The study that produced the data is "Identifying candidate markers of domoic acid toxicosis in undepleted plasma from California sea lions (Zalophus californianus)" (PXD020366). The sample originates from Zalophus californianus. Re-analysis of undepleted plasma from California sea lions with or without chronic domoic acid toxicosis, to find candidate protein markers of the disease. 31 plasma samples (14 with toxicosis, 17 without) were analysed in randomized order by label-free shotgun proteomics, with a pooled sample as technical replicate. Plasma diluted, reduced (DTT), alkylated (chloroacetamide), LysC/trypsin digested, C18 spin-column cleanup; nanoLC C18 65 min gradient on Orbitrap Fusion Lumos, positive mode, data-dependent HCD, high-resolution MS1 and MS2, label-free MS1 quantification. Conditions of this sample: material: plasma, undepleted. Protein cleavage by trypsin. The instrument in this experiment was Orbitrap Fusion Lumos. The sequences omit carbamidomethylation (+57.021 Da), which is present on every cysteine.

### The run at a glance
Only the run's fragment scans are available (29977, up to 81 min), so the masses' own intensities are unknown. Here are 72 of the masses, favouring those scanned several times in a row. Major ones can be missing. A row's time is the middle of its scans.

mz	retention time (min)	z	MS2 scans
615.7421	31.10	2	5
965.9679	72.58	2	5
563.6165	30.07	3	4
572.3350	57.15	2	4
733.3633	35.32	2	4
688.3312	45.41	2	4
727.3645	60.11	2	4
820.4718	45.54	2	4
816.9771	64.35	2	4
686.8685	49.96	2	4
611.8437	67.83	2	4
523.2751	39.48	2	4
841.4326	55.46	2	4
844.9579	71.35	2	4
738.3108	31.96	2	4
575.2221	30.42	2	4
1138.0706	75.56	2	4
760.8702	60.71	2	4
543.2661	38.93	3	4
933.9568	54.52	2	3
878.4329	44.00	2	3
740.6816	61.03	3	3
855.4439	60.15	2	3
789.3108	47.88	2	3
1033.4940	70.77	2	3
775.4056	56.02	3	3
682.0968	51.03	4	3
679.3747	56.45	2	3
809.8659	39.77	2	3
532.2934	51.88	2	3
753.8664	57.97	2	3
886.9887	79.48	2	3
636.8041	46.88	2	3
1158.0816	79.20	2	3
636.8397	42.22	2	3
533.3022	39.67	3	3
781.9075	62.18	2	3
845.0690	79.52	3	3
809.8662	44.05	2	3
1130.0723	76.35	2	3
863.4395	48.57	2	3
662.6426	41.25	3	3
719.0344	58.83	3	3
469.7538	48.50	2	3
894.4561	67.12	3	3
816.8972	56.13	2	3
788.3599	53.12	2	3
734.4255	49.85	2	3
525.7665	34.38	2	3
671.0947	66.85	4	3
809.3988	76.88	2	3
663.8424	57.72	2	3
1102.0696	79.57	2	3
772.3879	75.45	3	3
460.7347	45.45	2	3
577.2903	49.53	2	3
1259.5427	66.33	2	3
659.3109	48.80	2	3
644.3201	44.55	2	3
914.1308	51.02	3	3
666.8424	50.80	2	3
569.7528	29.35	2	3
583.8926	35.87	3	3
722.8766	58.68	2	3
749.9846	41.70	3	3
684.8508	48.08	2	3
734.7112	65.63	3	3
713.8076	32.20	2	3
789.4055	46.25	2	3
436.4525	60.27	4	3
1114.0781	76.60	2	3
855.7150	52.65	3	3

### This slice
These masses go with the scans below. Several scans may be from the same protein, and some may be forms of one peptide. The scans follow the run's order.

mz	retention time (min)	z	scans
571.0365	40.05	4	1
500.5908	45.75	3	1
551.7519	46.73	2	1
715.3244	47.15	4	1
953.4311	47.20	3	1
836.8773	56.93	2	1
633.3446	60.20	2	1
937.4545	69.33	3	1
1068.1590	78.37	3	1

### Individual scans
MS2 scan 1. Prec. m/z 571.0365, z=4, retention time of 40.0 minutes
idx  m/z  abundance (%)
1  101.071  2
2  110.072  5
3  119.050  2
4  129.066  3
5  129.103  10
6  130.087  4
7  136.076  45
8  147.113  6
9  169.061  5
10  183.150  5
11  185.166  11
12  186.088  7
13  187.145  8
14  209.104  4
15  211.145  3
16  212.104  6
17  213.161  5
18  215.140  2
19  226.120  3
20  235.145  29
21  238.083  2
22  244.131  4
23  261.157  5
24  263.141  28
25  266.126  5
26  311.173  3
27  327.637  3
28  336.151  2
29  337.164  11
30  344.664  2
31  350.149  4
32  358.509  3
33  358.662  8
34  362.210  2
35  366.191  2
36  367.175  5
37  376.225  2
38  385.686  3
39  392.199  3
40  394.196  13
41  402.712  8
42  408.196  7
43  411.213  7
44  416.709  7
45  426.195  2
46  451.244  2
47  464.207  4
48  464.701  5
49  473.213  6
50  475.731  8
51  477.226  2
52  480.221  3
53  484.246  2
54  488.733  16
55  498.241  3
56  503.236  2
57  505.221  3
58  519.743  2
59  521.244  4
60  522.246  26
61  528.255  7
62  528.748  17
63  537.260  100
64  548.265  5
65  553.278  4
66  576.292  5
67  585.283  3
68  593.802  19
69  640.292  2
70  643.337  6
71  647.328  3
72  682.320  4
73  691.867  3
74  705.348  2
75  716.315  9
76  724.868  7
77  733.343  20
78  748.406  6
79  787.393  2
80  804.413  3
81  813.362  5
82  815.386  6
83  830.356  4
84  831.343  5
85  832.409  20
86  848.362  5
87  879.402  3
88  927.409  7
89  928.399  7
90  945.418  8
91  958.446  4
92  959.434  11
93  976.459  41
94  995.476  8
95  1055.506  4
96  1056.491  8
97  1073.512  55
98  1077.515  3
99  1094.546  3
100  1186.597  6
Peptide call: LVAQEYYEVLDHCSSILNK (fairly confident, 90%)
From: peptidylprolyl isomerase (LOC113914363, A0A6J2C000)
Peak identities: 101.071: imm. Q, 110.072: imm. H, 129.103: y1-H2O+, 130.087: y1-NH3+, 136.076: imm. Y, 147.113: y1+, 185.166: a2+, 213.161: b2+, 244.131: y2-NH3+, 261.157: y2+, 358.509: y9+++, 411.213: y7++, 528.255: y9-H2O++, 528.748: y9-NH3++, 537.260: y9++, 585.283: y10-NH3++, 593.802: y10++, 643.337: y11++, 1055.506: y9-H2O+, 1056.491: y9-NH3+, 1073.512: y9+, 1186.597: y10+

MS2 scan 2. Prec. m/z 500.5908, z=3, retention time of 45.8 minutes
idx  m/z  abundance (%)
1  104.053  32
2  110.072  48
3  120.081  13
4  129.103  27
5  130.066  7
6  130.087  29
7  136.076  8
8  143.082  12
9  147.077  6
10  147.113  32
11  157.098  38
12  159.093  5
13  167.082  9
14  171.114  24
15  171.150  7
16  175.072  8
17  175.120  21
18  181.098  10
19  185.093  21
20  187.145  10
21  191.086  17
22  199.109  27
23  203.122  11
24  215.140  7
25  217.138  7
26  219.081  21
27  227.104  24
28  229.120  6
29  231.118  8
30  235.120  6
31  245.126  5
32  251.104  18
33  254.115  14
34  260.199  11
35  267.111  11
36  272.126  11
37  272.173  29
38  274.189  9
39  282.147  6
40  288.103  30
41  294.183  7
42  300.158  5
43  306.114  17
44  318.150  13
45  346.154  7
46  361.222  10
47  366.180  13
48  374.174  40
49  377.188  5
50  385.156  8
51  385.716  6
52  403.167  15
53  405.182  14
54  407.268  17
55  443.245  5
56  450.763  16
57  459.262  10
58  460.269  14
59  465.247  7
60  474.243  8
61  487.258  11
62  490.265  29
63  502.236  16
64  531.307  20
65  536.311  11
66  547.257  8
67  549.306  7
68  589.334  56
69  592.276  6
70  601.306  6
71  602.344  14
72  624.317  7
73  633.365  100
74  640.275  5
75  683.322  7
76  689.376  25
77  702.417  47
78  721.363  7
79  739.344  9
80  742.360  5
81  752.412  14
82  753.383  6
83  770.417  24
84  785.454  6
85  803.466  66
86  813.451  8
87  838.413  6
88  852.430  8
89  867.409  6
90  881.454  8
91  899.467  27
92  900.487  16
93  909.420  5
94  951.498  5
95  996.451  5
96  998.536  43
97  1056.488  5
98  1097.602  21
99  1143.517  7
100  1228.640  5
Peptide call: PSSMVVEHPEFLK (confident, 99%)
From: Gelsolin (GSN, A0A6P9FCQ6)
Peak identities: 104.053: imm. M, 110.072: imm. H, 120.081: imm. F, 129.103: y1-H2O+, 130.087: y1-NH3+, 147.113: y1+, 157.098: a2+, 167.082: b2-H2O+, 185.093: b2+, 254.115: b3-H2O+, 260.199: y2+, 272.126: b3+, 288.103: internal SSM-H2O, 306.114: internal SSM, 318.150: internal SMV, 366.180: internal VEH, 374.174: internal PEF, 385.156: b4-H2O+, 385.716: y6++, 403.167: b4+, 405.182: internal SSMV, 407.268: y3+, 465.247: internal VVEH, 474.243: a5+, 487.258: internal PEFL, 502.236: b5+, 536.311: y4+, 547.257: b10++, 549.306: y9++, 601.306: b6+, 633.365: y5+, 752.412: y6-H2O+, 770.417: y6+, 867.409: b8+, 881.454: y7-H2O+, 899.467: y7+, 998.536: y8+, 1097.602: y9+, 1228.640: y10+

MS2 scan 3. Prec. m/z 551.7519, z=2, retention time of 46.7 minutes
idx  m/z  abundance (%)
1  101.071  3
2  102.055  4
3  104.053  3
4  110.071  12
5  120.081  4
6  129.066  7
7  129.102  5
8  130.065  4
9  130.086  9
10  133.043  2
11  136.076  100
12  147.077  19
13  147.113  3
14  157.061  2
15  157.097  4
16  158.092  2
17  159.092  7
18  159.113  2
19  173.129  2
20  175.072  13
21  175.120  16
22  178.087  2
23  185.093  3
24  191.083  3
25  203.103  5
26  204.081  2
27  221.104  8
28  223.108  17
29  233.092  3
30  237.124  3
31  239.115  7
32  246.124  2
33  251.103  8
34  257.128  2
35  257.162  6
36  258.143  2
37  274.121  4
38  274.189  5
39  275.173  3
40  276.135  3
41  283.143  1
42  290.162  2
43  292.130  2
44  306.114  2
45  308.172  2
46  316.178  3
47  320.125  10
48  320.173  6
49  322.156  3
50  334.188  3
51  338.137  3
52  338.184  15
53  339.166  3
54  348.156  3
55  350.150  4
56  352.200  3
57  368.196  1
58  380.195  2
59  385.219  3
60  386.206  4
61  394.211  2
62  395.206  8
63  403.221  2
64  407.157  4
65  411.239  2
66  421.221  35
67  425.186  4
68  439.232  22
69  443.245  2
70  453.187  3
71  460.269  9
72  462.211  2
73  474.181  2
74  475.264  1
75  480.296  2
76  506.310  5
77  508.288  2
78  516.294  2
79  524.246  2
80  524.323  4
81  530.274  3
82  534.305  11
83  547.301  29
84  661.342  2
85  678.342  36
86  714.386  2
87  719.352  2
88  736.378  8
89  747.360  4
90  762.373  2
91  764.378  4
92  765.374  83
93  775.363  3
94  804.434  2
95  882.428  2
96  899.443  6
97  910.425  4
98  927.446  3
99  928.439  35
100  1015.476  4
Peptide call: SSYAM[Oxidation]SWVR (confident, 99%)
Peak identities: 104.053: imm. M, 136.076: imm. Y, 147.077: a2+, 157.061: b2-H2O+, 158.092: y1-NH3+, 159.092: imm. W, 175.072: b2+, 175.120: y1+, 223.108: internal SY-CO, 233.092: internal SY-H2O, 246.124: internal SW-CO, 251.103: internal SY, 257.162: y2-NH3+, 274.121: internal SW, 274.189: y2+, 306.114: internal AM[Oxidation]S, 320.125: b3-H2O+, 338.137: b3+, 443.245: y3-NH3+, 460.269: y3+, 530.274: y4-NH3+, 547.301: y4+, 747.360: y6-H2O+, 765.374: y6+, 910.425: y7-H2O+, 928.439: y7+, 1015.476: y8+

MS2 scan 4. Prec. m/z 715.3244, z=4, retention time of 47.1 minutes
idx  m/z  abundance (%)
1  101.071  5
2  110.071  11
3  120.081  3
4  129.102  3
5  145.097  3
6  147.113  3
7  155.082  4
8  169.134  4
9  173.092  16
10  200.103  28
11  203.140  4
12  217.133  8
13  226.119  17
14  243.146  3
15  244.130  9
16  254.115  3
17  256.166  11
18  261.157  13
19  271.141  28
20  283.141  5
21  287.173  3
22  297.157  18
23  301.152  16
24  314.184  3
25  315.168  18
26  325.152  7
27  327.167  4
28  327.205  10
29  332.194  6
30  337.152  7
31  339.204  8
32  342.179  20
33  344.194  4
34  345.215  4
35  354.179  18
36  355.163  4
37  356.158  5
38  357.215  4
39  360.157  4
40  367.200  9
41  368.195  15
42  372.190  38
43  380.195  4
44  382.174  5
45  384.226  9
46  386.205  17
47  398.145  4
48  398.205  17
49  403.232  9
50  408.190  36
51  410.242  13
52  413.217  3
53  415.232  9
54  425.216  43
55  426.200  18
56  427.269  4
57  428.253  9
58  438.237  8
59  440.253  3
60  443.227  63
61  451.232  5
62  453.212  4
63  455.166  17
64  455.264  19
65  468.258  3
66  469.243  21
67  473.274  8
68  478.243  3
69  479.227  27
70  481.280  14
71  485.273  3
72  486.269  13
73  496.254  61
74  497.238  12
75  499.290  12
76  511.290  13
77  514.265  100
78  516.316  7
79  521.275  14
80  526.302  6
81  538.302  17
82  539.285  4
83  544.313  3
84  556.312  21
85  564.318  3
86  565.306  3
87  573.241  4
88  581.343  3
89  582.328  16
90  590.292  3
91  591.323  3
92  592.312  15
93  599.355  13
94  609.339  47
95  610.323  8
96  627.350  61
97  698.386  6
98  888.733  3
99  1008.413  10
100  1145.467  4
Peptide call: VPFDAATLHTSTAMAAQHGMDDNGSGQK (tentative, 60%) or something else (tentative, 40%)
From: Gelsolin (GSN, A0A6P9FCQ6), if the peptide is right
Peak identities: 101.071: imm. Q, 110.071: imm. H, 120.081: imm. F, 129.102: y1-H2O+, 147.113: y1+, 169.134: a2+, 314.184: y3-H2O+, 315.168: y3-NH3+, 332.194: y3+, 344.194: b3+, 573.241: y11++, 590.292: y6+, 1008.413: y10+, 1145.467: y11+

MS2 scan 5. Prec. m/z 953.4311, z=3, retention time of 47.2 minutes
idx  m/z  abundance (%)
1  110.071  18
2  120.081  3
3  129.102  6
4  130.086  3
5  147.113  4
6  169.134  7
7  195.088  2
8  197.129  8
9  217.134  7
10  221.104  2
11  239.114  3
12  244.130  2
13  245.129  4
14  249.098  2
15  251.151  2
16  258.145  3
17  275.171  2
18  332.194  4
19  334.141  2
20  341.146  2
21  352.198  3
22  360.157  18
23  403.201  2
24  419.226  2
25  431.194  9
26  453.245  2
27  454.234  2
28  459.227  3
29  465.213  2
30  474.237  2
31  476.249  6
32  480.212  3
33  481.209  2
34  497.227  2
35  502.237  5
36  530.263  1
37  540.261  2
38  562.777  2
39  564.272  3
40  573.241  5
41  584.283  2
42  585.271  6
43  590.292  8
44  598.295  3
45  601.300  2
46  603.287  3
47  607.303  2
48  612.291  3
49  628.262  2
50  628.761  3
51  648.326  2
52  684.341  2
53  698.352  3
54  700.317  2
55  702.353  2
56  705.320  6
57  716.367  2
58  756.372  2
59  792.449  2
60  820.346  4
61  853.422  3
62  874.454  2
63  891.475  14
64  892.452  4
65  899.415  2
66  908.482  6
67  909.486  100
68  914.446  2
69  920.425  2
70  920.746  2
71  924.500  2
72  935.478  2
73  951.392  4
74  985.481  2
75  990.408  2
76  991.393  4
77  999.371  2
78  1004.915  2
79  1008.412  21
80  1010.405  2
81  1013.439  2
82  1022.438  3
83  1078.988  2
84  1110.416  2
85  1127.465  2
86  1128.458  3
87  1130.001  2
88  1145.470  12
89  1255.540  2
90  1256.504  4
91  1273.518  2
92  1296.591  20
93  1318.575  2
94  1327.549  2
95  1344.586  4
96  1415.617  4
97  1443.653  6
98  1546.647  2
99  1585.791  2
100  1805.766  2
Peptide call: VPFDAATLHTSTAMAAQHGMDDNGSGQK (confident, 99%)
From: Gelsolin (GSN, A0A6P9FCQ6)
Peak identities: 110.071: imm. H, 120.081: imm. F, 129.102: y1-H2O+, 130.086: y1-NH3+, 147.113: y1+, 169.134: a2+, 197.129: b2+, 244.130: internal AAT, 258.145: y2-NH3+, 275.171: y2+, 332.194: y3+, 334.141: internal FDA, 352.198: internal TLH, 360.157: internal PFD, 419.226: y4+, 431.194: internal PFDA, 453.245: internal TLHT, 459.227: b4+, 476.249: y5+, 530.263: b5+, 573.241: y11++, 590.292: y6+, 601.300: b6+, 628.262: y12-H2O++, 628.761: y12-NH3++, 684.341: b7-H2O+, 702.353: b7+, 705.320: y7+, 820.346: y8+, 951.392: y9+, 990.408: y10-H2O+, 991.393: y10-NH3+, 1008.412: y10+, 1013.439: y20-H2O++, 1022.438: y20++, 1078.988: y21++, 1127.465: y11-H2O+, 1128.458: y11-NH3+, 1145.470: y11+, 1255.540: b25-NH3++, 1256.504: y12-NH3+, 1273.518: y12+, 1327.549: y13-NH3+, 1415.617: y14+, 1546.647: y15+, 1585.791: b16+, 1805.766: y18+

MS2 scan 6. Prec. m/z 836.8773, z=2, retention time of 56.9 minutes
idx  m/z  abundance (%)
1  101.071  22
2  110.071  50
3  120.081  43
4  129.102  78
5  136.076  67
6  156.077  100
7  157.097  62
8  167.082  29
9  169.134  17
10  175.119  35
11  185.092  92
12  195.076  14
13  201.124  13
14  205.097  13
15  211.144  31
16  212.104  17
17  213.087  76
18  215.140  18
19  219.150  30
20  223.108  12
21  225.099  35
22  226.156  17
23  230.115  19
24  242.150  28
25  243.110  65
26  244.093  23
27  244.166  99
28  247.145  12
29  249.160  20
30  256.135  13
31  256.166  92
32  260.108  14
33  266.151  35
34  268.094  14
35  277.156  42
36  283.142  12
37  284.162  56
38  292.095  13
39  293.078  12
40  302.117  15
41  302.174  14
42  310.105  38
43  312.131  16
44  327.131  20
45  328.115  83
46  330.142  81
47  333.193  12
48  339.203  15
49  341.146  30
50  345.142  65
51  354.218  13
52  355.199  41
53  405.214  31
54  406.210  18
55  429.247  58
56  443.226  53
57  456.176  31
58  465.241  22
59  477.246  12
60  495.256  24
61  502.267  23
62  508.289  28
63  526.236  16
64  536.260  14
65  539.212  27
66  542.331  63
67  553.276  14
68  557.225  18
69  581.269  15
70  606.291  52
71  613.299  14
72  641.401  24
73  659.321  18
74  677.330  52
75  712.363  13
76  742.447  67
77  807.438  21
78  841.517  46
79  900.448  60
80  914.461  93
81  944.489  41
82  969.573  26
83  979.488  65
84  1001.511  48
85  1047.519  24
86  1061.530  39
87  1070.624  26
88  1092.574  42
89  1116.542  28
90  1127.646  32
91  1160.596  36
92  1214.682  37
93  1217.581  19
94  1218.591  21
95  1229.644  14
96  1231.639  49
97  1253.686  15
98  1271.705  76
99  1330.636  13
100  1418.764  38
Peptide call: DPDQTDGPGLAYLSSH (confident, 99%)
From: Gelsolin (GSN, A0A6P9FCQ6)
Peak identities: 101.071: imm. Q, 110.071: imm. H, 136.076: imm. Y, 156.077: y1+, 185.092: a2+, 195.076: b2-H2O+, 212.104: internal GPG, 213.087: b2+, 225.099: y2-H2O+, 242.150: internal GLA, 243.110: y2+, 310.105: b3-H2O+, 312.131: y3-H2O+, 327.131: internal DGPG, 328.115: b3+, 330.142: y3+, 339.203: internal PGLA, 341.146: internal PDQ, 345.142: internal DQT, 405.214: internal GLAY, 443.226: y4+, 456.176: b4+, 502.267: internal PGLAY, 539.212: b5-H2O+, 557.225: b5+, 606.291: y5+, 659.321: y6-H2O+, 677.330: y6+, 944.489: y9+, 1001.511: y10+, 1116.542: y11+, 1217.581: y12+, 1218.591: y12+ 13C

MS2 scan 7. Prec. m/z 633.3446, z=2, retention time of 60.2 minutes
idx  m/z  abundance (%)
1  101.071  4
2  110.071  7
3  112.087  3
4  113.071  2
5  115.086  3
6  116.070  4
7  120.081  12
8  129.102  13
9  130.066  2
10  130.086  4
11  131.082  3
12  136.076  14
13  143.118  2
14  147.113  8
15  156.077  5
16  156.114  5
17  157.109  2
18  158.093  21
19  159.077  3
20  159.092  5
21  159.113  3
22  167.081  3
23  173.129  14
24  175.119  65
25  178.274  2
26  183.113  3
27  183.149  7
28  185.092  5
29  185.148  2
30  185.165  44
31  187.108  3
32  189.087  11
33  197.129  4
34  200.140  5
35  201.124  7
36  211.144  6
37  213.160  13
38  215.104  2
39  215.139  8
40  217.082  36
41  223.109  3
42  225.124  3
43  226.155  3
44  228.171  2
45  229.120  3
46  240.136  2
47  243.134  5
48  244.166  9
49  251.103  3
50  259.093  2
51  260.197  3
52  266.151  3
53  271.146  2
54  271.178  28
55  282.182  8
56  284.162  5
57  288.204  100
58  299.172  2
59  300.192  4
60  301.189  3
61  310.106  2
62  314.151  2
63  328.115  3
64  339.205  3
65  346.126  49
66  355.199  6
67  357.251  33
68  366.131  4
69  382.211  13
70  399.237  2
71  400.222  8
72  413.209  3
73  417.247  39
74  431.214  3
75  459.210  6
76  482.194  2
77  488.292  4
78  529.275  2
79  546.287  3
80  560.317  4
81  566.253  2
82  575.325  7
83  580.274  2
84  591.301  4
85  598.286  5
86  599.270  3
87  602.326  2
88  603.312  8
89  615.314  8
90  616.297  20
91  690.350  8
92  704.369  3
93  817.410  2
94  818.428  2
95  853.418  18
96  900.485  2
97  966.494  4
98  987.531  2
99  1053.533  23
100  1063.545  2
Peptide call: LVSIYDSMPLK (confident, 99%)
From: Exostosin-like 2 (EXTL2, A0A6J2CHI7)
Peak identities: 129.102: y1-H2O+, 130.086: y1-NH3+, 136.076: imm. Y, 147.113: y1+, 185.165: a2+, 213.160: b2+, 260.197: y2+, 282.182: b3-H2O+, 300.192: b3+, 357.251: y3+, 366.131: internal YDS, 488.292: y4+, 575.325: y5+, 690.350: y6+, 853.418: y7+, 966.494: y8+, 1053.533: y9+

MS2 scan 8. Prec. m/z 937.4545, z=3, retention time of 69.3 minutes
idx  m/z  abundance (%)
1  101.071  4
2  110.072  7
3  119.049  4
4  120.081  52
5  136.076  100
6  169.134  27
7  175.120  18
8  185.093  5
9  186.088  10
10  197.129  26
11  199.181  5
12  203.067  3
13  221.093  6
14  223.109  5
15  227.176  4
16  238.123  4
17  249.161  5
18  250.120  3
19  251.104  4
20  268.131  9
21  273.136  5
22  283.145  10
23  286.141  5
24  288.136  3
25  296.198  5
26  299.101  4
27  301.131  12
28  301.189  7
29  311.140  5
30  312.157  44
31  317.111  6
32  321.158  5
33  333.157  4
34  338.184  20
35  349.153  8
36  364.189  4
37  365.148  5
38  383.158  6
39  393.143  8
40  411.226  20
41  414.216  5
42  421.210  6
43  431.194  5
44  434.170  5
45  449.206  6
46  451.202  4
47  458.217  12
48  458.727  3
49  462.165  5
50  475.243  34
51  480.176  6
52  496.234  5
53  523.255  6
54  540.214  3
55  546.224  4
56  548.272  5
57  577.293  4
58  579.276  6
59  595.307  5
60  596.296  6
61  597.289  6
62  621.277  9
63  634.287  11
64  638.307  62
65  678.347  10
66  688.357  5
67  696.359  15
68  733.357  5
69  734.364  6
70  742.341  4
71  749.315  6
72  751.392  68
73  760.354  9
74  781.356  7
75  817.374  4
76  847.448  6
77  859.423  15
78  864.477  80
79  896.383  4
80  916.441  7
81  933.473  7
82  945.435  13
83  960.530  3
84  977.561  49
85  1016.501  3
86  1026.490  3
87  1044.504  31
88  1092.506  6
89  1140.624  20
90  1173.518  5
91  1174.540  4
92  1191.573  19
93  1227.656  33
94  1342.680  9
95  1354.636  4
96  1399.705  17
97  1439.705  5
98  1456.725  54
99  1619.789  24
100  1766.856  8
Peptide call: VPVDPSTYGQFYGGDSYIILYHYR (fairly confident, 85%) or PVVDPSTYGQFYGGDSYIILYHYR (doubtful, 15%)
These differ by one swap of neighbours.
From: Gelsolin (GSN, A0A6P9FCQ6)
Peak identities under the best match: 101.071: imm. Q, 110.072: imm. H, 120.081: imm. F, 136.076: imm. Y, 169.134: a2+, 175.120: y1+, 185.093: internal PS, 186.088: internal GQ, 197.129: b2+, 199.181: internal II-CO, 203.067: internal DS, 221.093: internal YG, 223.109: internal SY-CO, 227.176: internal II, 238.123: y3++, 251.104: internal SY, 268.131: internal PST-H2O, 273.136: internal YH-CO, 286.141: internal PST, 296.198: b3+, 301.131: internal YH, 311.140: y4-NH3++, 312.157: internal PVD, 317.111: internal GGDS, 321.158: y2-NH3+, 333.157: internal GQF, 338.184: y2+, 349.153: internal YGQ, 364.189: internal SYI, 393.143: internal YGGD, 411.226: b4+, 414.216: internal LYH, 449.206: internal PSTY, 458.217: y3-NH3+, 475.243: y3+, 595.307: b6+, 597.289: internal PVDPST, 621.277: y4-NH3+, 634.287: internal PSTYGQ, 638.307: y4+, 678.347: b7-H2O+, 696.359: b7+, 734.364: y5-NH3+, 751.392: y5+, 847.448: y6-NH3+, 859.423: b8+, 864.477: y6+, 916.441: b9+, 960.530: y7-NH3+, 977.561: y7+, 1026.490: b10-H2O+, 1044.504: b10+, 1140.624: y8+, 1174.540: b11-NH3+, 1191.573: b11+, 1227.656: y9+, 1342.680: y10+, 1354.636: b12+, 1399.705: y11+, 1439.705: y12-NH3+, 1456.725: y12+, 1619.789: y13+, 1766.856: y14+

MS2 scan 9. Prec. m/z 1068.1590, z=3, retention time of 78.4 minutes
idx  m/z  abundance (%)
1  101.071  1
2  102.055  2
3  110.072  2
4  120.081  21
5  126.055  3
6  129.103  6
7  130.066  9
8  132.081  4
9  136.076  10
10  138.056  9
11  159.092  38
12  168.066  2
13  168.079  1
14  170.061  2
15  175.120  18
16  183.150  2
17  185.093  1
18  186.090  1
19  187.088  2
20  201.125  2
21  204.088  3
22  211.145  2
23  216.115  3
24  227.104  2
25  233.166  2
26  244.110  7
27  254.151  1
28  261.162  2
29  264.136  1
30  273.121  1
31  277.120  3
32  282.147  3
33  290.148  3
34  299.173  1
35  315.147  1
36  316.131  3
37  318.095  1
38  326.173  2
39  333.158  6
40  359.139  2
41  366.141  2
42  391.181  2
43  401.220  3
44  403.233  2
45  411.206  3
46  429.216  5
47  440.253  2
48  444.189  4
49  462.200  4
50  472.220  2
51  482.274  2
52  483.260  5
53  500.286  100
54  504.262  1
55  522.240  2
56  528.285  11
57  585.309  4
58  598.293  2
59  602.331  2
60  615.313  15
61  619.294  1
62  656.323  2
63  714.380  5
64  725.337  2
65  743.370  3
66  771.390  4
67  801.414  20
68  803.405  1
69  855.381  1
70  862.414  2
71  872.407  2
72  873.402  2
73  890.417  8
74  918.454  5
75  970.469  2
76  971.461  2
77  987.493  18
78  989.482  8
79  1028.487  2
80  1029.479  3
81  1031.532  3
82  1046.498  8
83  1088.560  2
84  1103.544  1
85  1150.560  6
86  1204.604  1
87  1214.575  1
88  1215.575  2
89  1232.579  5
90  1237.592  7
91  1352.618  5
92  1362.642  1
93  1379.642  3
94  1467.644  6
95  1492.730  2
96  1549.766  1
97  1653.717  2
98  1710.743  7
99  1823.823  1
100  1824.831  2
Peptide call: QGFEPPSFVGWFLGWDDSYWSVDPLDR (confident, 99%)
From: Gelsolin (GSN, A0A6P9FCQ6)
Peak identities: 101.071: a1+, 102.055: imm. E, 120.081: imm. F, 136.076: imm. Y, 159.092: imm. W, 168.079: b2-H2O+, 175.120: y1+, 183.150: internal PL-CO, 185.093: internal PS, 186.090: b2+, 211.145: internal PL, 216.115: internal GW-CO, 227.104: internal EP, 233.166: internal FL-CO, 244.110: internal GW, 261.162: internal FL, 264.136: internal PPS-H2O, 273.121: y2-NH3+, 277.120: internal FE, 282.147: internal PPS, 290.148: y2+, 315.147: b3-H2O+, 316.131: b3-NH3+, 318.095: internal DDS, 326.173: internal DPL, 333.158: b3+, 359.139: internal GWD, 391.181: internal GWF, 403.233: y3+, 429.216: internal PPSF, 444.189: b4-H2O+, 462.200: b4+, 472.220: internal LGWD, 482.274: y4-H2O+, 483.260: y4-NH3+, 500.286: y4+, 504.262: internal GWFL, 528.285: internal PPSFV, 585.309: internal PPSFVG, 598.293: y5-NH3+, 615.313: y5+, 619.294: y10++, 714.380: y6+, 725.337: b7-H2O+, 801.414: y7+, 862.414: a8+, 872.407: b8-H2O+, 890.417: b8+, 970.469: y8-NH3+, 971.461: b9-H2O+, 987.493: y8+, 989.482: b9+, 1028.487: b10-H2O+, 1029.479: b10-NH3+, 1046.498: b10+, 1150.560: y9+, 1214.575: b11-H2O+, 1215.575: b11-H2O+ 13C, 1232.579: b11+, 1237.592: y10+, 1352.618: y11+, 1379.642: b12+, 1467.644: y12+, 1492.730: b13+, 1549.766: b14+, 1653.717: y13+, 1710.743: y14+, 1823.823: y15+, 1824.831: y15+ 13C

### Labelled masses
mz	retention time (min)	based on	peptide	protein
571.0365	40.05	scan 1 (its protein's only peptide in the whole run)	LVAQEYYEVLDHCSSILNK	peptidylprolyl isomerase (A0A6J2C000) (rests on one peptide)
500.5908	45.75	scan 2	PSSMVVEHPEFLK	GSN
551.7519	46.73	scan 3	SSYAM[Oxidation]SWVR	-
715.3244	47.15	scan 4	VPFDAATLHTSTAMAAQHGMDDNGSGQK (uncertain)	GSN, if the peptide is right
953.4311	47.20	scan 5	VPFDAATLHTSTAMAAQHGMDDNGSGQK	GSN
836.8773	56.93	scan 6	DPDQTDGPGLAYLSSH	GSN
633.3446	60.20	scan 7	LVSIYDSMPLK	EXTL2
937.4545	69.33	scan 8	VPVDPSTYGQFYGGDSYIILYHYR	GSN
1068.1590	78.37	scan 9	QGFEPPSFVGWFLGWDDSYWSVDPLDR	GSN

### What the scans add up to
- Scans 2, 5, 6, 8 and 9: 5 peptides of Gelsolin (GSN, A0A6P9FCQ6). These scans cover residues 44-56, 393-408, 415-442, 453-476 and 744-770 of its 777 residues. Scan 4 may belong here too.